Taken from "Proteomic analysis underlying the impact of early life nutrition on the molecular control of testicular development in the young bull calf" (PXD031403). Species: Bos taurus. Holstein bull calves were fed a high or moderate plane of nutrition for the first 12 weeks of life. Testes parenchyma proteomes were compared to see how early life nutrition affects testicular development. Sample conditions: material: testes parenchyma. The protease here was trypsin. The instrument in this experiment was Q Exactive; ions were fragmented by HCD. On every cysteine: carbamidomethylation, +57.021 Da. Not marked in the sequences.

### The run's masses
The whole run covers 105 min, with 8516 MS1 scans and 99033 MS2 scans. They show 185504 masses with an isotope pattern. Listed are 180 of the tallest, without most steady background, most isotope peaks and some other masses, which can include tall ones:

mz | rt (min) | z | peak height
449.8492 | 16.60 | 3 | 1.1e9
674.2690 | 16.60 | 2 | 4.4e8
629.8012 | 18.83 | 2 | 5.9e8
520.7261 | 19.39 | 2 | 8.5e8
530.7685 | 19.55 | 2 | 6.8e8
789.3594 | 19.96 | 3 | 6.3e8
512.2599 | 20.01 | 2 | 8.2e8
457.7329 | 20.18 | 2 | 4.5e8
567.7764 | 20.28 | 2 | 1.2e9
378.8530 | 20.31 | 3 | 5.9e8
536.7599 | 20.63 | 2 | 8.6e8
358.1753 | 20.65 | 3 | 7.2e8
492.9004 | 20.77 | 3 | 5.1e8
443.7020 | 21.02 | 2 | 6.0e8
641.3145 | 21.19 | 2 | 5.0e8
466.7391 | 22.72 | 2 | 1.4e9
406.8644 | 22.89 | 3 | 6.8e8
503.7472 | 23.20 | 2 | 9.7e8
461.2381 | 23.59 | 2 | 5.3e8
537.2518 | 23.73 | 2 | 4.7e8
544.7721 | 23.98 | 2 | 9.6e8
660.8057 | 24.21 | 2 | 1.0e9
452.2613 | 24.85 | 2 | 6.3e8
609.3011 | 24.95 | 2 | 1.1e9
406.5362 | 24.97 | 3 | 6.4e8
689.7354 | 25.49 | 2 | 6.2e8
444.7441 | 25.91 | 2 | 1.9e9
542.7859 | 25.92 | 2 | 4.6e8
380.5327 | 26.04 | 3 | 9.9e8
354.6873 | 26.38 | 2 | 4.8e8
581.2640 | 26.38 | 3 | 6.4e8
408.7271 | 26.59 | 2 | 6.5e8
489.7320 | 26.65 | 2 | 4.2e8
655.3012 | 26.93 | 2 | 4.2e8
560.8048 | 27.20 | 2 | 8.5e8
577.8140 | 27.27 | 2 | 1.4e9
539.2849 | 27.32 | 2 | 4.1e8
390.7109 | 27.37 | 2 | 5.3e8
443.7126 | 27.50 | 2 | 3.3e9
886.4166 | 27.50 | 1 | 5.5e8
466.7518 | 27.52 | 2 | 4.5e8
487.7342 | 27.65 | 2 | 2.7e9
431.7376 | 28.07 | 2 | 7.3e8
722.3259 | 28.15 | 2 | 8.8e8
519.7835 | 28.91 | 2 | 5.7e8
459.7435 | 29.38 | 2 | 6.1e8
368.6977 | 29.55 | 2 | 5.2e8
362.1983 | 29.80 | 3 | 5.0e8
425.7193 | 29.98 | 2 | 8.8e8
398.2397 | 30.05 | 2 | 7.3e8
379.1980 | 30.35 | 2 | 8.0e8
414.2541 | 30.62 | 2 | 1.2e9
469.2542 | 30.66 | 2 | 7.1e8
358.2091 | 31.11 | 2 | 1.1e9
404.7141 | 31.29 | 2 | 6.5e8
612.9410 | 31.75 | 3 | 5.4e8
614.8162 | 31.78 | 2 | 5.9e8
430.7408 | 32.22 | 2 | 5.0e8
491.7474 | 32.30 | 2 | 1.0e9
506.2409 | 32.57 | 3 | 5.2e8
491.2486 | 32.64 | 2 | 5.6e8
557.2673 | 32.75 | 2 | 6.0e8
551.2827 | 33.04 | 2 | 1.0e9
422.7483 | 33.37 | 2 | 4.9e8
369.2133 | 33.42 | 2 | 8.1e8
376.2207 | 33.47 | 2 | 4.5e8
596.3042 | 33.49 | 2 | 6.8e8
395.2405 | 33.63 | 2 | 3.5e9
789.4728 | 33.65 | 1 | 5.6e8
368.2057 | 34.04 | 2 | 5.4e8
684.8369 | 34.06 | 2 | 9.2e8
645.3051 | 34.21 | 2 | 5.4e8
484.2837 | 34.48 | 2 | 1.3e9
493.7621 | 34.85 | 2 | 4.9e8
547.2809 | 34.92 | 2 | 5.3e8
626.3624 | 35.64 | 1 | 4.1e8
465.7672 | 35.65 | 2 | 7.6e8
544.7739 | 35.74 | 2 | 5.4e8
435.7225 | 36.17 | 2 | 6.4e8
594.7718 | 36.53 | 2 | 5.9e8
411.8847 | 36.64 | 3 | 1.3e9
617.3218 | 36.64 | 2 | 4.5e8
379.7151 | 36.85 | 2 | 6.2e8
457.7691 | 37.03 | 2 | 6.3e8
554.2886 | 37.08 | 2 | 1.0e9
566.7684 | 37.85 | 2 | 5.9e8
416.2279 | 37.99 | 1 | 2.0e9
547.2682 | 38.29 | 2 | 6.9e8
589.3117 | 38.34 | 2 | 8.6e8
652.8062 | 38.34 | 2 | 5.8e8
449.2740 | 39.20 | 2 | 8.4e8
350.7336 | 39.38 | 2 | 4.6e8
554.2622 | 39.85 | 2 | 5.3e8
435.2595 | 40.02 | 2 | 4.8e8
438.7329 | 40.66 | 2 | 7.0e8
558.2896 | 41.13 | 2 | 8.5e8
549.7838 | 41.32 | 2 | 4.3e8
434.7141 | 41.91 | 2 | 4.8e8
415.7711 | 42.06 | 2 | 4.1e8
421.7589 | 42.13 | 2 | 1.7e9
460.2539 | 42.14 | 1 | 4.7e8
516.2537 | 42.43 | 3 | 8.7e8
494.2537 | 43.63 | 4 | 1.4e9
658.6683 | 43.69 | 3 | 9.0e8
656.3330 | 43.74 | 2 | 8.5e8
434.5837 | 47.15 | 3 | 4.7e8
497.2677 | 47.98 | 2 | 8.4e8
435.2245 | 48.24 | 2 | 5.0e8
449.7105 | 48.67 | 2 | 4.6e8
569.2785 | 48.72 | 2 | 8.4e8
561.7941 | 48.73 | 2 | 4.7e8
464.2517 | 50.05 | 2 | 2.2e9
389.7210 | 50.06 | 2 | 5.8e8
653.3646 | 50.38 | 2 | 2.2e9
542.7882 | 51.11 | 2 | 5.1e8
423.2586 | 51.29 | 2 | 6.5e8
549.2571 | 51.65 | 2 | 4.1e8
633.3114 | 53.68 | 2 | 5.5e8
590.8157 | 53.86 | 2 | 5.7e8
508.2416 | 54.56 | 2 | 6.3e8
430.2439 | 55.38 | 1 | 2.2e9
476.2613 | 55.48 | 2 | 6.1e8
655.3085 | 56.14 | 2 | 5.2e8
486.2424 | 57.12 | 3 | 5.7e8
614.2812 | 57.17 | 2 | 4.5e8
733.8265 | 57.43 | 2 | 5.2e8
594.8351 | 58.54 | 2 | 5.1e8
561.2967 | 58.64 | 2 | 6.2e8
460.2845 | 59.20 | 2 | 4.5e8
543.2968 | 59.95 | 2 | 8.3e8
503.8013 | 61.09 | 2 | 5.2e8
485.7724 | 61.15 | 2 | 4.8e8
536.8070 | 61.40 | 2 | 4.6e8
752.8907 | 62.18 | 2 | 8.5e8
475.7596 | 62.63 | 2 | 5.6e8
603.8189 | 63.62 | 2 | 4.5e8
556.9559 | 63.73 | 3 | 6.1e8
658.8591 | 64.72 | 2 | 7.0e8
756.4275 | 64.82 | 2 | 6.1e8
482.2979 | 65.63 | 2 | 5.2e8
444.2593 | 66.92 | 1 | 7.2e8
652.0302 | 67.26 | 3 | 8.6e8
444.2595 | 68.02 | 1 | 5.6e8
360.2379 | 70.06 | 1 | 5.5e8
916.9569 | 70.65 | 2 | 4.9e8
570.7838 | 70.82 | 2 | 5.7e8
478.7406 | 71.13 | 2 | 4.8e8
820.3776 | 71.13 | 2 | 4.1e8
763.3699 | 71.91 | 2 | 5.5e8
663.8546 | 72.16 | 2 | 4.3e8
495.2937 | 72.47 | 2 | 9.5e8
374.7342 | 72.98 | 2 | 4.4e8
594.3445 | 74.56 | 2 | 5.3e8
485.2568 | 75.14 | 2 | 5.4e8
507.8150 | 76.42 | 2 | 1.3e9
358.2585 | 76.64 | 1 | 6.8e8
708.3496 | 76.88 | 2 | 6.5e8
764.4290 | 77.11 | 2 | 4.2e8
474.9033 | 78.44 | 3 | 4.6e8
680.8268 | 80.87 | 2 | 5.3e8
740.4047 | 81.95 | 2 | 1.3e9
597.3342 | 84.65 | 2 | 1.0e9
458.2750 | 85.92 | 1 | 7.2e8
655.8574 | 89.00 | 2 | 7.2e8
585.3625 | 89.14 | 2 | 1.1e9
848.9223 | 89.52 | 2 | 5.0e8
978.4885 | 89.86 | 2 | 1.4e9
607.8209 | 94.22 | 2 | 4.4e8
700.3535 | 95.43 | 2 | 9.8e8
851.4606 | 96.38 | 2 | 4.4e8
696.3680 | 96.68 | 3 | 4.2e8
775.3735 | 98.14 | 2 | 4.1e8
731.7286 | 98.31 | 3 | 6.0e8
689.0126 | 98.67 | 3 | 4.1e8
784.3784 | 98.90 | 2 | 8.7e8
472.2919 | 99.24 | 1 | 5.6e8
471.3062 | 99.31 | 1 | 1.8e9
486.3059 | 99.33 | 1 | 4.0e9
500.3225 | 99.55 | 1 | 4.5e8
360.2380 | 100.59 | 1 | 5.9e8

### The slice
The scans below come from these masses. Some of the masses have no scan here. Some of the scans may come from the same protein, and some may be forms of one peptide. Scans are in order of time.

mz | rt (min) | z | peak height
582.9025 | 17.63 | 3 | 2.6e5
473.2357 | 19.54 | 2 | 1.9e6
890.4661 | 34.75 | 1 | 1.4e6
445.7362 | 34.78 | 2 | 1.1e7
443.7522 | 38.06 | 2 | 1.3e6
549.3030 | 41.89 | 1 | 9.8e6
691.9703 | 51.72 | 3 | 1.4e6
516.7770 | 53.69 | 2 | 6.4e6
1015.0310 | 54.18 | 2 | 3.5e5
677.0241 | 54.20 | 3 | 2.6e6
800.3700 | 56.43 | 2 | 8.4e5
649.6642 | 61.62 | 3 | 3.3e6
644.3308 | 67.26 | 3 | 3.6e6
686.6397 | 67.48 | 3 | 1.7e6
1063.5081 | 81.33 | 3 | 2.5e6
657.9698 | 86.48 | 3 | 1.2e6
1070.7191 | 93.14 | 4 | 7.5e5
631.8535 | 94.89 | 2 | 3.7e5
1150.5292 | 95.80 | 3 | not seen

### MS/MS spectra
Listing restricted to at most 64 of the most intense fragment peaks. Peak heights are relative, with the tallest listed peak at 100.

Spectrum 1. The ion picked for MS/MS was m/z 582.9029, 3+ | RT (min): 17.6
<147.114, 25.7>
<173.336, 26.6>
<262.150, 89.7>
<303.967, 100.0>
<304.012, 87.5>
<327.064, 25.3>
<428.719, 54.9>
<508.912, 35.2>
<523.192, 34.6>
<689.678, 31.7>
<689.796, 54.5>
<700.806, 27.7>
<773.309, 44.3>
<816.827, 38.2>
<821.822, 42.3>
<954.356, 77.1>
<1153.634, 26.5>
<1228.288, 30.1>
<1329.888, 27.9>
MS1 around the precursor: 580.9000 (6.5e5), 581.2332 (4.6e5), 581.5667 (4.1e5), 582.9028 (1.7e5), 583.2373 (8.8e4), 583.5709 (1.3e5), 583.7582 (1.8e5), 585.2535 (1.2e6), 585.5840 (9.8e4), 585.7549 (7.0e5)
Top hit: no reliable match

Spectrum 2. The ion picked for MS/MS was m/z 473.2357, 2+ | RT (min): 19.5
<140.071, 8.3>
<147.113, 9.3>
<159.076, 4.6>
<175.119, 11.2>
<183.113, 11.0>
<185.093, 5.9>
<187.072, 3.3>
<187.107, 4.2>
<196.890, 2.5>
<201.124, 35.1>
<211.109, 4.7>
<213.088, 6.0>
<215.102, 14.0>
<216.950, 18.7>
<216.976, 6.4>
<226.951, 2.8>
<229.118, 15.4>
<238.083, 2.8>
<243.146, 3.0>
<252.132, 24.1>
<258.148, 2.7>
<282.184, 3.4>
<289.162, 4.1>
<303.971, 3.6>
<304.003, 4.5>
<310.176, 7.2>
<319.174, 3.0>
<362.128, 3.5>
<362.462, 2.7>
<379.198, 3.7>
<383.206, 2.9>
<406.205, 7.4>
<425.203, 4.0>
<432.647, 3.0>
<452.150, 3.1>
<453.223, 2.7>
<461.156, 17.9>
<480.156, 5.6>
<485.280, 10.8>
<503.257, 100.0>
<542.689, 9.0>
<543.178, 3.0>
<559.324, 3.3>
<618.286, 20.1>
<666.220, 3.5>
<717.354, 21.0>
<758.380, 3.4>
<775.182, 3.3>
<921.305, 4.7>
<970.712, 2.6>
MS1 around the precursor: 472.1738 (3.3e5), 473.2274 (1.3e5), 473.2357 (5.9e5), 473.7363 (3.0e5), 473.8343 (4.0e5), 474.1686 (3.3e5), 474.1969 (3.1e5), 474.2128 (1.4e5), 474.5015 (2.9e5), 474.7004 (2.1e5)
Top hit: EVVDPSSGR (99%)
Annotation: y5 503.257, a2 201.124, y5(2+) 252.132, y7 717.354, y6 618.286, b2 229.118, internal VD 215.102, y1 175.119, y4 406.205, b3-H2O 310.176, internal DP 213.088, internal PS 185.093, b2-H2O 211.109, internal VD-CO 187.107, b4-H2O 425.203, y3 319.174

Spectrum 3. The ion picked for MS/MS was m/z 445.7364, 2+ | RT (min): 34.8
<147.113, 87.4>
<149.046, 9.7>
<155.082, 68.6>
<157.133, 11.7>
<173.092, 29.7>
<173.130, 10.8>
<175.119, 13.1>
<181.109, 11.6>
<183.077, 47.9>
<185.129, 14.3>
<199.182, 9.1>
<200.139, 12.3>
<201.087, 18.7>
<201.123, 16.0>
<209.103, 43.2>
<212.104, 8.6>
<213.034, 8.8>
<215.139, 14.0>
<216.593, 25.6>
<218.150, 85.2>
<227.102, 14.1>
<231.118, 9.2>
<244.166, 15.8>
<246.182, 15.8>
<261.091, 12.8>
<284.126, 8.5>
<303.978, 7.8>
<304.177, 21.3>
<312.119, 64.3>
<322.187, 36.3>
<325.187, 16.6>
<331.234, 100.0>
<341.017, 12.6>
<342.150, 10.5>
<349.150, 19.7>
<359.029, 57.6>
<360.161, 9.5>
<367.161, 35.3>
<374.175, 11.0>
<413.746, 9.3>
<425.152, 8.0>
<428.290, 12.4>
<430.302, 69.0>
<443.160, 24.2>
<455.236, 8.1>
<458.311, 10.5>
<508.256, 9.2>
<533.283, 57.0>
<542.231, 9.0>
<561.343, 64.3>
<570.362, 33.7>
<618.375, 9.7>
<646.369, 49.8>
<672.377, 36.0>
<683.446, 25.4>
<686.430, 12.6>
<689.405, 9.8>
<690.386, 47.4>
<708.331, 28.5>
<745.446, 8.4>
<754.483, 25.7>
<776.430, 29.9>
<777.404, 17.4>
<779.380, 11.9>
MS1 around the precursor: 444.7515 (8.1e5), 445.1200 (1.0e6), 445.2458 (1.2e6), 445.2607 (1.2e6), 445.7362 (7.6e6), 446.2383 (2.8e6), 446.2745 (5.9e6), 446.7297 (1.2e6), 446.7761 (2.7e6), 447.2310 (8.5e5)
Top hit: EAEMVLAK (99%)
Annotation: y3 331.234, y1 147.113, y2 218.150, y4 430.302, b3-H2O 312.119, y5 561.343, b2-H2O 183.077, y6 690.386, y6-H2O 672.377, a2 173.092, b4-H2O 443.160, b2 201.087, y2-NH3 201.123, internal LA 185.129, internal EM 261.091, y2-H2O 200.139, internal LA-CO 157.133, internal EMV-H2O 342.150, internal EMV 360.161, internal MV 231.118, b5-H2O 542.231
Probable second peptide in the scan: HAIPNLVK (2+, m/z 446.28): b2 209.103, y2 246.182, b3 322.187, b5 533.283, y5 570.362, b6 646.369, y6 683.446, y7 754.483

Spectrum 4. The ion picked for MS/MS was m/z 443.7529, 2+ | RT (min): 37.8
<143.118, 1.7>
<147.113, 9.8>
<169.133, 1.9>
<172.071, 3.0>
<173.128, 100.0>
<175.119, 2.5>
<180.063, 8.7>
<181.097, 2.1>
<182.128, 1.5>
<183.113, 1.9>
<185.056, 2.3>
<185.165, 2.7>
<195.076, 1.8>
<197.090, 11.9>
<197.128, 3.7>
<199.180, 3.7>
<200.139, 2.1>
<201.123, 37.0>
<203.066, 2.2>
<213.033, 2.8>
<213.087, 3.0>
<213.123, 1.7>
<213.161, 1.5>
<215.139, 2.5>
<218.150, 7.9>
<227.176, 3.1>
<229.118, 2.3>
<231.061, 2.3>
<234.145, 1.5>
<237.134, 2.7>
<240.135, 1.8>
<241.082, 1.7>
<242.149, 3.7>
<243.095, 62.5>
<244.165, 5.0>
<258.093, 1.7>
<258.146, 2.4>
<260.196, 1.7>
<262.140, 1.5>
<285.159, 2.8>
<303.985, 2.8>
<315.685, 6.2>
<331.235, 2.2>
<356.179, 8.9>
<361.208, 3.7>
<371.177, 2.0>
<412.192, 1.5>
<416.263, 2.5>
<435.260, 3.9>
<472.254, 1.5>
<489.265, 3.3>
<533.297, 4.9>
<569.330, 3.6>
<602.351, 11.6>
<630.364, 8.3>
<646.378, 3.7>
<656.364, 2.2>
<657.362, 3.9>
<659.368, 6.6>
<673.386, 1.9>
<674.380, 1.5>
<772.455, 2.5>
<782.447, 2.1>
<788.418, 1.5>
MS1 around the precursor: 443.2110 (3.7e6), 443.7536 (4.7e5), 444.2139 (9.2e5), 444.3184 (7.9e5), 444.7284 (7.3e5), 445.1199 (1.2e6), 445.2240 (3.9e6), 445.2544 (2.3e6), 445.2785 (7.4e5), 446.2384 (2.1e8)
Top hit: NGILQVDK (90%)
Annotation: y5 602.351, y1 147.113, y3 361.208, y4 489.265, b2 172.071, b3 285.159, y7 772.455, y2 262.140

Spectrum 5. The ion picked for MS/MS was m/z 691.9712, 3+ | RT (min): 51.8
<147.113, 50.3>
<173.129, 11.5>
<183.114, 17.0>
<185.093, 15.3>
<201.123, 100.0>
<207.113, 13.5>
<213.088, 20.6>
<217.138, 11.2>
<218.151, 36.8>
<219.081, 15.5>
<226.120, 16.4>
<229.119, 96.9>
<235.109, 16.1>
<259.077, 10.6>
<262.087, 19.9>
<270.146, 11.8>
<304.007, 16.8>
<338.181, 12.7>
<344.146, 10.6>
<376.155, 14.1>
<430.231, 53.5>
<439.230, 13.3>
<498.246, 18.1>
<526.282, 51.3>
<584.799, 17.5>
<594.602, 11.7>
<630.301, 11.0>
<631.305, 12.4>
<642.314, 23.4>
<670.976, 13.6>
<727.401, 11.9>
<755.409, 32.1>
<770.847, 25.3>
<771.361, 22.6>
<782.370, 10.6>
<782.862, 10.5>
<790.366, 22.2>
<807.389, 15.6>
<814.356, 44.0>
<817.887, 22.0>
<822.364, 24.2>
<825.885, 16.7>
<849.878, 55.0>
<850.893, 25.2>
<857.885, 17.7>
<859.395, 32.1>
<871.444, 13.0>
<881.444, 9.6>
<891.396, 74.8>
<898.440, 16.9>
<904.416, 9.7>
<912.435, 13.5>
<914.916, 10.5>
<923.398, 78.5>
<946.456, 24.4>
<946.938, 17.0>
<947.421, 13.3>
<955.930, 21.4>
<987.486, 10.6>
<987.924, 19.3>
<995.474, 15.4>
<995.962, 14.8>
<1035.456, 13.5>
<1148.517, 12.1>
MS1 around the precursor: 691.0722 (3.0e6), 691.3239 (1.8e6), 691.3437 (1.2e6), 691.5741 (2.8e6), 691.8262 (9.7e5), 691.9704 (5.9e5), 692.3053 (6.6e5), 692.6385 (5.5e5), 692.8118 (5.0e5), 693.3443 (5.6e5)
Top hit: VEM[Oxidation]ASGEERAEALEM[Oxidation]MMK (45%) / VEM[Oxidation]ASGEERAEALEMM[Oxidation]MK (25%) / VEM[Oxidation]ASGEERAEALEMMM[Oxidation]K (15%)
Annotation (first sequence): a2 201.123, b2 229.119, y16(2+) 923.398, y16-CH4SO(2+) 891.396, y15(2+) 849.878, y1 147.113, y14(2+) 814.356, y13(2+) 770.847, y17(2+) 987.924, b3 376.155

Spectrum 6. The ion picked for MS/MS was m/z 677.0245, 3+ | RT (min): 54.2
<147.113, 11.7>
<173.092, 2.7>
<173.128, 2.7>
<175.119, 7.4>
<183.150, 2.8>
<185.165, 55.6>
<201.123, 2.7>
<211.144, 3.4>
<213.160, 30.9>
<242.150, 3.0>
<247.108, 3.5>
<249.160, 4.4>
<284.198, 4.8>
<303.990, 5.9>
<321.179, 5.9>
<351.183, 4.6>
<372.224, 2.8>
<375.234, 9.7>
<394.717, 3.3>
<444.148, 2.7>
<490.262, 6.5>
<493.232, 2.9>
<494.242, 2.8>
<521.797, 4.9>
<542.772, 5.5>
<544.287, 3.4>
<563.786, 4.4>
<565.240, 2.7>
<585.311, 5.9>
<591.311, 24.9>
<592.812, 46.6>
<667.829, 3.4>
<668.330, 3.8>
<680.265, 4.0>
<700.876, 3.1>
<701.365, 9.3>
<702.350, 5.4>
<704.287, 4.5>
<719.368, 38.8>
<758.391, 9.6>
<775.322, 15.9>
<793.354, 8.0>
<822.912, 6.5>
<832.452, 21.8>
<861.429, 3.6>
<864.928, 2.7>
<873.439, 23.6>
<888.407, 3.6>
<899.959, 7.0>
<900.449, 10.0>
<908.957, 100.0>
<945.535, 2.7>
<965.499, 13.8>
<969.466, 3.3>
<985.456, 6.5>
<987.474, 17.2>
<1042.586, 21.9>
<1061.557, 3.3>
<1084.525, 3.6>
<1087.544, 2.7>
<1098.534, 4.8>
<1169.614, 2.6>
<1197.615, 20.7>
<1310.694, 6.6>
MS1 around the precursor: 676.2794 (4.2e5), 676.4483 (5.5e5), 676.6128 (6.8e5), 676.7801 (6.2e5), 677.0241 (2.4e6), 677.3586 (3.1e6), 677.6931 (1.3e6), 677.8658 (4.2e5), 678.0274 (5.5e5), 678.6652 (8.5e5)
Top hit: VLATEDRSDPLIQTDTVR (99%)
Annotation: y16(2+) 908.957, a2 185.165, y6 719.368, b2 213.160, y5 591.311, y15(2+) 873.439, y9 1042.586, y7 832.452, b11 1197.615, b9 987.474, y17(2+) 965.499, y16-NH3(2+) 900.449, y3 375.234, y13(2+) 758.391, y1 175.119, b12 1310.694, y4 490.262, y14(2+) 822.912, b10(2+) 542.772, y9(2+) 521.797, b3 284.198, y6-H2O(2+) 351.183, b10 1084.525, internal PL 211.144, b9-H2O 969.466, y12(2+) 700.876, internal IQ 242.150, b9(2+) 494.242, internal PL-CO 183.150, internal AT 173.092, y15-NH3(2+) 864.928, internal TV-CO 173.128, internal TV 201.123, y8 945.535, a11 1169.614

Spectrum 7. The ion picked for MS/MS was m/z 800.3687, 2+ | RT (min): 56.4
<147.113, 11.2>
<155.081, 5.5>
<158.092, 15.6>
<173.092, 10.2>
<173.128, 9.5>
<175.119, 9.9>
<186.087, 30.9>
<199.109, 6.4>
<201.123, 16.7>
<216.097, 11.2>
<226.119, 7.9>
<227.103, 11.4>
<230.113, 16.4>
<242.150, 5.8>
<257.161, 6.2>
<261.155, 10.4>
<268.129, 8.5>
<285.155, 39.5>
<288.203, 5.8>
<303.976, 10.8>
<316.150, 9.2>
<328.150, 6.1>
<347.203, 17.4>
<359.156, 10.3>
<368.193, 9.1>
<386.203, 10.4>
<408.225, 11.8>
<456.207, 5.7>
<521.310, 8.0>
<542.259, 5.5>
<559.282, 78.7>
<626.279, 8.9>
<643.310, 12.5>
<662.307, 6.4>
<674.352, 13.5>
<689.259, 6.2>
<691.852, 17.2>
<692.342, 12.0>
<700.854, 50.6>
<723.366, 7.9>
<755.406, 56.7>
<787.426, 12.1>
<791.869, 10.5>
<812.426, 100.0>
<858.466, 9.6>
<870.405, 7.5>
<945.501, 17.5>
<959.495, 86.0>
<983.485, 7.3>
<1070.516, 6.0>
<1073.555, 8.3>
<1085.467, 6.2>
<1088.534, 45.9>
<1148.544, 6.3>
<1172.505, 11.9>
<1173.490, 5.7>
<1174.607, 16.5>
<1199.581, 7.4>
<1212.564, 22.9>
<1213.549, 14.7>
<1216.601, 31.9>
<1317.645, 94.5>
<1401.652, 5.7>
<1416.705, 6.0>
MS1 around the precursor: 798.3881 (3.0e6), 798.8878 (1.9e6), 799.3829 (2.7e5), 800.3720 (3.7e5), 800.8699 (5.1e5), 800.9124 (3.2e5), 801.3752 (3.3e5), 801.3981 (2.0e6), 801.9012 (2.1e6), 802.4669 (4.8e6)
Top hit: ATSQGGDLM[Oxidation]SDLFNK (90%)
Annotation: y11 1212.564, y3 408.225, y1 147.113, y2 261.155, b2 173.092, y4 521.310, y6 723.366, y7 870.405, y8 983.485, b2-H2O 155.081

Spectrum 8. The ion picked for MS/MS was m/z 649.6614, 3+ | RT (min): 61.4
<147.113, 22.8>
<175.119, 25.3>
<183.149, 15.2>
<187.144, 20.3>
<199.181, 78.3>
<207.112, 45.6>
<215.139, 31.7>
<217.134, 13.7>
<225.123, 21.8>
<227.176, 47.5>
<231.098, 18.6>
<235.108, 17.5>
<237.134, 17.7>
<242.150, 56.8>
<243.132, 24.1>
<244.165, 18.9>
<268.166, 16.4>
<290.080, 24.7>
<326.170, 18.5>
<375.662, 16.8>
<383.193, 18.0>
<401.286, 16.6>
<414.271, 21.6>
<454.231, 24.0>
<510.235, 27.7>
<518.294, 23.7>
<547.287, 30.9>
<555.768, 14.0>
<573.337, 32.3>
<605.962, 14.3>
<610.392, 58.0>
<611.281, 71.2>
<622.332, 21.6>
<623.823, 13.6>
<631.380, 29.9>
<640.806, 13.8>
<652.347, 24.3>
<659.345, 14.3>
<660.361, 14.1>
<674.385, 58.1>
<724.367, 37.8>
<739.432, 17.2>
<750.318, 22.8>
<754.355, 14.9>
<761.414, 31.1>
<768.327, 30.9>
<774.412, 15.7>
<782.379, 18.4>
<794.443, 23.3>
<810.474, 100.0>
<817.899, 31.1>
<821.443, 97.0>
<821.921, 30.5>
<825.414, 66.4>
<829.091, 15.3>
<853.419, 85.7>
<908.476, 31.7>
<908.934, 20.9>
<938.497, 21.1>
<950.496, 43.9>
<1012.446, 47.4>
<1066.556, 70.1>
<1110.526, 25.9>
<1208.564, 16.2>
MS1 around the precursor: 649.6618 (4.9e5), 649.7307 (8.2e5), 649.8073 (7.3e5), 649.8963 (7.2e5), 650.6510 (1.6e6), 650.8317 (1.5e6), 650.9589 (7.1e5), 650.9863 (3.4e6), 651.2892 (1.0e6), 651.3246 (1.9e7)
Top hit: LQAADMAPSREAEM[Oxidation]VLAK (90%)
Annotation: y16(2+) 853.419, b2 242.150, y15(2+) 817.899, y1 147.113, b2-NH3 225.123, y17-NH3(2+) 908.934, y14(2+) 782.379, y12(2+) 659.345, y11(2+) 623.823
Probable second peptide in the scan: VHSENNSPFLTITSM[Oxidation]TR (3+, m/z 650.65): y1 175.119, b2 237.134, y4 510.235, y5 611.281, y6 724.367, b7 768.327, y7 825.414, y8 938.497, b9 1012.446

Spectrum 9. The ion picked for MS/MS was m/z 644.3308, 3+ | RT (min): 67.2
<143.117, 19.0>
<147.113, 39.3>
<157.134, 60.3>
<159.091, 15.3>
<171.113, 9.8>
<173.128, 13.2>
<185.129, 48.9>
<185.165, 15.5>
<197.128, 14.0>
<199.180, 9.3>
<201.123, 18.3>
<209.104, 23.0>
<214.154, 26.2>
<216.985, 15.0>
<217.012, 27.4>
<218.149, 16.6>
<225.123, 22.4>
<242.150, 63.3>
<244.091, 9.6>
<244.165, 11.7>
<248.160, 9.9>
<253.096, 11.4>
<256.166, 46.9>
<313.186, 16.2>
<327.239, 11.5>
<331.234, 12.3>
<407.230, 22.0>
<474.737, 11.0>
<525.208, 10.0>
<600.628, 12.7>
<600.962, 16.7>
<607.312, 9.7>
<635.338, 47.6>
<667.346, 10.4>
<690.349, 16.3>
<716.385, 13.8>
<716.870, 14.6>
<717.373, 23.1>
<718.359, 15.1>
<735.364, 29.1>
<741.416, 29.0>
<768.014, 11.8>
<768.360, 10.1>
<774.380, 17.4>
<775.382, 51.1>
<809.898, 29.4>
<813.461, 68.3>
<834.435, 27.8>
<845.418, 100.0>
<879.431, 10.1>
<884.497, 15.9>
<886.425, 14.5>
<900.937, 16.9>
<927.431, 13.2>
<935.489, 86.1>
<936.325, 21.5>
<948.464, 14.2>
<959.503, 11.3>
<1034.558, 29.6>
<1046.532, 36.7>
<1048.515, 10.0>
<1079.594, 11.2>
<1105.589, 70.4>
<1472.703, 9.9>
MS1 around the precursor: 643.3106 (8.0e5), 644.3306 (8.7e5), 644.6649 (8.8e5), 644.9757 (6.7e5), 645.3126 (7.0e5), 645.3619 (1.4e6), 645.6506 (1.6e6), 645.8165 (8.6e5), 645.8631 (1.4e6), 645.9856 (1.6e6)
Compared with scan 8, this peptide measures about 15.99 Da lighter. Shared peaks include that scan's b2 and y1. Shifted by that mass, divided by the ion's charge: that scan's y14(2+) to 774.380, y15(2+) to 809.898, y16(2+) to 845.418.
Top hit: LQAADMAPSREAEMVLAK (90%)
Annotation: y16(2+) 845.418, b2 242.150, y1 147.113, y15(2+) 809.898, a2 214.154, y13(2+) isotope 717.373, b2-NH3 225.123, y2-NH3 201.123, y14(2+) 774.380, y17-NH3(2+) 900.937, y2 218.149, b3 313.186, y13(2+) 716.870, y3 331.234, y11-NH3(2+) 607.312

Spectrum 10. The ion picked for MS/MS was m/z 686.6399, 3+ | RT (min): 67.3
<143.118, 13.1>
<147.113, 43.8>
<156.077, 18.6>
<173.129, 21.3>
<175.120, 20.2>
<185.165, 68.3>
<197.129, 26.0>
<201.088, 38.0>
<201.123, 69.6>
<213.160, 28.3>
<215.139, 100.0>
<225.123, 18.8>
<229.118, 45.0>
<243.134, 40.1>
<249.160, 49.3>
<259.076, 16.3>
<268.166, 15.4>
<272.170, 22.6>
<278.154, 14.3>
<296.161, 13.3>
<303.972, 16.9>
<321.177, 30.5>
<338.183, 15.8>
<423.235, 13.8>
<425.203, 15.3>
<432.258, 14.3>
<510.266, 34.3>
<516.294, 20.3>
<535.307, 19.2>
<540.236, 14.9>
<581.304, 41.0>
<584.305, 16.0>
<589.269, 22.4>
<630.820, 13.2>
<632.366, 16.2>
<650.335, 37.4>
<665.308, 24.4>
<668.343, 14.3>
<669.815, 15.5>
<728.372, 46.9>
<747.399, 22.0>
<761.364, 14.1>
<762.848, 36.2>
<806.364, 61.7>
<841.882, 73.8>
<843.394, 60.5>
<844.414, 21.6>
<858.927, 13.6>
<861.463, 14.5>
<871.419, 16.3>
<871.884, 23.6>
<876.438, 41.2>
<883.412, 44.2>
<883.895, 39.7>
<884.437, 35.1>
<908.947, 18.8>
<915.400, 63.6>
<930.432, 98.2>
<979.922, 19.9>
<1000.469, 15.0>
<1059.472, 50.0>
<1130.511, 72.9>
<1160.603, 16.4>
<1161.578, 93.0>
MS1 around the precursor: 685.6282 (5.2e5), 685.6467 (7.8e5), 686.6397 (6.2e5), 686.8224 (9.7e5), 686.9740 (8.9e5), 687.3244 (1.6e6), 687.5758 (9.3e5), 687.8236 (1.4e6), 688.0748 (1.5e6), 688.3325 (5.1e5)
Top hit: VEM[Oxidation]ASGEERAEALEMMMK (99%)
Annotation: y15(2+) 841.882, a2 201.123, y16(2+) 915.400, y14(2+) 806.364, b2 229.118, y1 147.113, y13(2+) 762.848, precursor-CH4SO(3+) 665.308, y17(2+) 979.922, y11(2+) 669.815, y4 540.236, y2 278.154
Probable second peptide in the scan: ELAESDFASTFR (2+, m/z 686.82): y1 175.120, b2 243.134, y3 423.235, y4 510.266, y5 581.304, y6 728.372, y8 930.432, y9 1059.472, y10 1130.511

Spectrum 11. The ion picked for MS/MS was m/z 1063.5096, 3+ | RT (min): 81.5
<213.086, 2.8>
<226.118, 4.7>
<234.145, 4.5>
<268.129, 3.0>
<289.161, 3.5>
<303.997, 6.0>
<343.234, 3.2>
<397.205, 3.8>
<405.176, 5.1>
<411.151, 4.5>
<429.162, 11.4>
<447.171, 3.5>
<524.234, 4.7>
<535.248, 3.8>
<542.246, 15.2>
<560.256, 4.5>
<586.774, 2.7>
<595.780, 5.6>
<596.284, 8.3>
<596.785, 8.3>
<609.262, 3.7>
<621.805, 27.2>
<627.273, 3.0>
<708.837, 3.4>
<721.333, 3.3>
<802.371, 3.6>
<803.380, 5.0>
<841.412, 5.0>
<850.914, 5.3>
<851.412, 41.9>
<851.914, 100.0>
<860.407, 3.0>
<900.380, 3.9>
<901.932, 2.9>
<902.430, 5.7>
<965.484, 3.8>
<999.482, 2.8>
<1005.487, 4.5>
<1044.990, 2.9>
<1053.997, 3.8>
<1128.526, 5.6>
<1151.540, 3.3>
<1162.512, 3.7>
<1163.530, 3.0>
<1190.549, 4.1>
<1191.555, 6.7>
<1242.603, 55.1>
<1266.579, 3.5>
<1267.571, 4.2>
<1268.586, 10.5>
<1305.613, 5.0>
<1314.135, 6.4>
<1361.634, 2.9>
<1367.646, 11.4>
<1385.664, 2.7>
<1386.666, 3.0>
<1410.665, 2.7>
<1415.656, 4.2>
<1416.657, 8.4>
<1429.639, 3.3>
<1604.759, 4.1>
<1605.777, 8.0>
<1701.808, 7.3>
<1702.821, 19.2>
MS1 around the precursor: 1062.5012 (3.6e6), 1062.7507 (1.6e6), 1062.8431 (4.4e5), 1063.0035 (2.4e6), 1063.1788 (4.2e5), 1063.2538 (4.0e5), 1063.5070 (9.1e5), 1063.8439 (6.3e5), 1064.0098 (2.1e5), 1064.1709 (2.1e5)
Top hit: ETESIPPVTM[Oxidation]DLASAEGTVPPTDQEMTPVK at M+2 (25%) / ETESIP[Oxidation]PVTMDLASAEGTVPPTDQEMTPVK at M+2 (15%) / ETESIPP[Oxidation]VTMDLASAEGTVPPTDQEMTPVK at M+2 (15%)
Annotation (first sequence): y11 1242.603, y11(2+) 621.805, b5-H2O 542.246, b4-H2O 429.162, y25(2+) 1314.135, y10-NH3 1128.526, y25-NH3(2+) 1305.613, y16-H2O(2+) 841.412, b5 560.256, b4 447.171, y3 343.234, b2-H2O 213.086

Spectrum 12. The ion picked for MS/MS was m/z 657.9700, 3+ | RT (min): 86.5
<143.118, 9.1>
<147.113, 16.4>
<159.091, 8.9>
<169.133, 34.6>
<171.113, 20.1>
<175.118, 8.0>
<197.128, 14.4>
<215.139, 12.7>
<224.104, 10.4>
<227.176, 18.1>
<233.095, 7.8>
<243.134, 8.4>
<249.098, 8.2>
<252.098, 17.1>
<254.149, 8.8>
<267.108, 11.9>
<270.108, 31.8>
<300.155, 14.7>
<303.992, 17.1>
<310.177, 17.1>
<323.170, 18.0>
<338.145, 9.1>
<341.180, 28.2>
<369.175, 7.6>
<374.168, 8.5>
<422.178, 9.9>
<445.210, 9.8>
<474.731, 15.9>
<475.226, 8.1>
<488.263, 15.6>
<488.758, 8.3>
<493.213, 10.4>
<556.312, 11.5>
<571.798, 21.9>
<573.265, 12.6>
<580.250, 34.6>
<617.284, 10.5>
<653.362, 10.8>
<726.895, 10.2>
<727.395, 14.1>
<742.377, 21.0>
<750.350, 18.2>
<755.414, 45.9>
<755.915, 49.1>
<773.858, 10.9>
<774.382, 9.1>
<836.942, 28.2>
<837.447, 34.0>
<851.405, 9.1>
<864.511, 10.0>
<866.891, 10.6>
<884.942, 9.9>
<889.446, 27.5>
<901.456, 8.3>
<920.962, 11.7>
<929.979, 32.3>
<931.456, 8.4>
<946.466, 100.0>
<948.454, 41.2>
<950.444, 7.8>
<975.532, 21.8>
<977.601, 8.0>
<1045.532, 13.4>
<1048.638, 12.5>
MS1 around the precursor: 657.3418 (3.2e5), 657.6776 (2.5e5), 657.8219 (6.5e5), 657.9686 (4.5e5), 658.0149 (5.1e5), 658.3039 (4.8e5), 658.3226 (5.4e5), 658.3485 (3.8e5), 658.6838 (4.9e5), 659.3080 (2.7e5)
Top hit: EMFPFEAATPTGISASCR (90%)
Annotation: y9 948.454, y5 580.250, y7 750.350, y9(2+) 474.731, y15-H2O(2+) 773.858, y4 493.213, y3 422.178, y8 851.405, y1 175.118, a2 233.095
Probable second peptide in the scan: DGPVGFADFVYK (2+, m/z 657.82): y1 147.113, b3 270.108, y2 310.177, b4 369.175, y4 556.312, b6 573.265, y6 742.377, y7 889.446, y8 946.466, y9 1045.532

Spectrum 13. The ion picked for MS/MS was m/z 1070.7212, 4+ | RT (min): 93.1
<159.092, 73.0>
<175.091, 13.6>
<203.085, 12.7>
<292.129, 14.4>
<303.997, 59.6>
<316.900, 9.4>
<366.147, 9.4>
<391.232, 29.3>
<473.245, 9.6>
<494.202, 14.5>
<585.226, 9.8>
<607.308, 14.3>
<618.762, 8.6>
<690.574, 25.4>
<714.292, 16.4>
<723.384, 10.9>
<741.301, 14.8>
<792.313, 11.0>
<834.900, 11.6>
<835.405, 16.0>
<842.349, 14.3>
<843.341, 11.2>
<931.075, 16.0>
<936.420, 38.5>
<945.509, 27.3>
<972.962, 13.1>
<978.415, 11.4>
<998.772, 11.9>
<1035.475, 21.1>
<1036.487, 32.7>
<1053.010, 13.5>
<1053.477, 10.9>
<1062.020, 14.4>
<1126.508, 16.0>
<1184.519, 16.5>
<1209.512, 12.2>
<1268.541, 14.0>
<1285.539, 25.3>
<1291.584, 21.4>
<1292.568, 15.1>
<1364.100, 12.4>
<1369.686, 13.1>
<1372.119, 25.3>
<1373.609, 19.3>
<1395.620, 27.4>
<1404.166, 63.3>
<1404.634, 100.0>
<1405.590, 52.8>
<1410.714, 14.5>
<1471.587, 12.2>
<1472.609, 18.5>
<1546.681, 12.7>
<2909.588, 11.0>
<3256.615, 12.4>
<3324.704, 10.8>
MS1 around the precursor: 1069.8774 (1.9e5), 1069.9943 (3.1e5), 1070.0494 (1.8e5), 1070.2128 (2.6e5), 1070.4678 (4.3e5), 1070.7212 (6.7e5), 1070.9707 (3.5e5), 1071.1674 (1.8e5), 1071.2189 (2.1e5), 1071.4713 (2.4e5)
Top hit: MAYQGYQNSQNWPEN[Deamidated]TNFCFEPEHM[Oxidation]VNPIQTDPFK at M+1 (30%) / MAYQGYQNSQNWPENTNFCFEPEHM[Oxidation]VNPIQTDPFK at M+2 (30%) / MAYQGYQNSQNWPENTN[Deamidated]FCFEPEHM[Oxidation]VNPIQTDPFK at M+1 (20%) / MAYQGYQNSQNWPENTNFCFEP[Oxidation]EHMVNPIQTDPFK at M+2 (5%)
Annotation (first sequence): y23(2+) 1404.634, imm(W) 159.092, y3 391.232, y23-H2O(2+) 1395.620, y8 945.509, b11 1285.539, y21(2+) 1291.584, b6 714.292, y14(2+) isotope 835.405, y18(2+) 1126.508, b4 494.202, internal YQ 292.129, y5 607.308, b7 842.349, a2 175.091, y16(2+) 972.962, b2 203.085, b12 1471.587, y24(3+) 998.772, y14(2+) 834.900, b3 366.147

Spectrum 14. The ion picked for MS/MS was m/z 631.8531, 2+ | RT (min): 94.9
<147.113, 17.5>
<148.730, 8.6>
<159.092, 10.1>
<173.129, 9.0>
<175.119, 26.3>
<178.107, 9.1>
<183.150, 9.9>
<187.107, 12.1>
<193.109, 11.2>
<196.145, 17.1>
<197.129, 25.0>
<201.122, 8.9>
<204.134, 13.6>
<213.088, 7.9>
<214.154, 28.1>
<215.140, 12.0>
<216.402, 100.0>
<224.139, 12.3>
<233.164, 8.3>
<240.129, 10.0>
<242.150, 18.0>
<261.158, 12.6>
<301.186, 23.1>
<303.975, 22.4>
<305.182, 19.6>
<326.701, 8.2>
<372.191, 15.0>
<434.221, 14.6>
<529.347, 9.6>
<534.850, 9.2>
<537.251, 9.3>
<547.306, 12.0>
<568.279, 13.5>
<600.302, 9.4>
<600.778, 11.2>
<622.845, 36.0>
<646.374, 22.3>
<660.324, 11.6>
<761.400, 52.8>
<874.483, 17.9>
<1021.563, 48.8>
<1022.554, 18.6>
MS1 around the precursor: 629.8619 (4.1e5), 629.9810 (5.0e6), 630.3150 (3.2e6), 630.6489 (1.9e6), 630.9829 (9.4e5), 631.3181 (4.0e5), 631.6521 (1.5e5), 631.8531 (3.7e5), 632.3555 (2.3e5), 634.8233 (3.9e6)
Top hit: QLFLDVLEGTK (99%)
Annotation: y7 761.400, y9 1021.563, precursor-H2O(2+) 622.845, a2 214.154, y6 646.374, y3 305.182, b2 242.150, y8 874.483, y1 147.113, b3-NH3 372.191, y4 434.221, internal LF 261.158, b2-H2O 224.139, y5 547.306, b5-NH3 600.302, internal LF-CO 233.164

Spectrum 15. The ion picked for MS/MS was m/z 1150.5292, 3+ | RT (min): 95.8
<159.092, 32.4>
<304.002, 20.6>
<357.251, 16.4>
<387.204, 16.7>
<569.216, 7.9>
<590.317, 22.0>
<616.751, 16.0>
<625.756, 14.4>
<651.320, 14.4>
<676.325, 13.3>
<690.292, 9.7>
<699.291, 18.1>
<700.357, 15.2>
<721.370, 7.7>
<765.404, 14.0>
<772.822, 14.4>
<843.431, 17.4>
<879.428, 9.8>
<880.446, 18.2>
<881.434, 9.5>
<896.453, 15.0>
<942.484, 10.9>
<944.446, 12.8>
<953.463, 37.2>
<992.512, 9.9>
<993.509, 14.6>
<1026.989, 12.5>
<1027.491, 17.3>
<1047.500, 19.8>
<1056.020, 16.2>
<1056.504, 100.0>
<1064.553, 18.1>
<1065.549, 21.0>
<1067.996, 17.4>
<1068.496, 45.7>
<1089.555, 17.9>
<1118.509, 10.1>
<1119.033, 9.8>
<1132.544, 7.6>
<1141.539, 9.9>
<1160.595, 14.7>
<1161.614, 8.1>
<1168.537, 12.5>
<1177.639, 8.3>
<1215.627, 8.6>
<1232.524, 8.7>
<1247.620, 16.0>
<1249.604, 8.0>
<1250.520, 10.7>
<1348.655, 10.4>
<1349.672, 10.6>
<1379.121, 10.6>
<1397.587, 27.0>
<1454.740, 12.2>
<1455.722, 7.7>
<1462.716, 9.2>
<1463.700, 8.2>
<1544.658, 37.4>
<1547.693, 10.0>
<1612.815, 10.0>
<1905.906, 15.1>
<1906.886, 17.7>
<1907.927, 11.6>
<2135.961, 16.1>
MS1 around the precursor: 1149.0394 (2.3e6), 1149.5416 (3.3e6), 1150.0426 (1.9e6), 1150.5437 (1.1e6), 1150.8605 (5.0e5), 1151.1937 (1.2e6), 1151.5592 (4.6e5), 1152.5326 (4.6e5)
Top hit: MHHDDGLEDSLFFPSGTTNTSAFVEQNDPLK (90%)
Annotation: b13 1544.658, y18(2+) 953.463, b12 1397.587, b12(2+) 699.291, y9 1089.555, y7 843.431, y19(2+) isotope 1027.491, y3 357.251, b11-H2O(2+) 616.751, y11 1247.620, y18 1905.906, y10 1160.595, b13(2+) 772.822, b11(2+) 625.756, y18-H2O(2+) 944.446, y19(2+) 1026.989, y8 942.484, b11 1250.520, y12 1348.655, b12-H2O(2+) 690.292, y13 1462.716, b11-H2O 1232.524, y23-NH3(2+) 1249.604, b10(2+) 569.216

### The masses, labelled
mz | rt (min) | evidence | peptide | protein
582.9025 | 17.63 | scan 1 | no label | -
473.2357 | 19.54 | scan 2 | EVVDPSSGR | WASHC1
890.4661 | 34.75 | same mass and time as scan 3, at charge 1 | EAEMVLAK | MAP4
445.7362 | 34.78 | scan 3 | EAEMVLAK | MAP4
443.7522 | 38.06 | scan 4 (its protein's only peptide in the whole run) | NGILQVDK | EGFLAM (rests on one peptide)
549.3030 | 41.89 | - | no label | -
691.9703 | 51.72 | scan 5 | VEM[Oxidation]ASGEERAEALEM[Oxidation]MMK (site uncertain) | MAP4
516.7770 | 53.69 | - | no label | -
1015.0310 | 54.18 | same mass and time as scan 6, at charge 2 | VLATEDRSDPLIQTDTVR | RAB9A
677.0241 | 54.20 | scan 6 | VLATEDRSDPLIQTDTVR | RAB9A
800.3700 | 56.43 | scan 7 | ATSQGGDLM[Oxidation]SDLFNK | WASHC1
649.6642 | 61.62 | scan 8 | LQAADMAPSREAEM[Oxidation]VLAK | MAP4
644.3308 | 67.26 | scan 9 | LQAADMAPSREAEMVLAK | MAP4
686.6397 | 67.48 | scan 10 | VEM[Oxidation]ASGEERAEALEMMMK | MAP4
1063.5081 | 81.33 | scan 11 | ETESIPPVTM[Oxidation]DLASAEGTVPPTDQEMTPVK at M+2 (only a guess) | MAP4, if the peptide is right
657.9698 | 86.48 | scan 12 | EMFPFEAATPTGISASCR | TMPO
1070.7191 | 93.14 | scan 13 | MAYQGYQNSQNWPEN[Deamidated]TNFCFEPEHM[Oxidation]VNPIQTDPFK at M+1 (modification uncertain) | MAP4
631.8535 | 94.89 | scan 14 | QLFLDVLEGTK | NUP188
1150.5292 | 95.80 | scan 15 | MHHDDGLEDSLFFPSGTTNTSAFVEQNDPLK | a variant or close relative of MAP4

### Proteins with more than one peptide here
- Scans 2 and 7: 2 peptides of WASH complex subunit 1 (WASHC1, A7Z063). These scans cover residues 358-366 and 405-419 of its 471 residues.
- Scans 3, 5, 8, 9, 10, 13 and 15: 5 peptides of Microtubule-associated protein 4 (MAP4, P36225) or of its close relatives. Scan 11 may belong here too.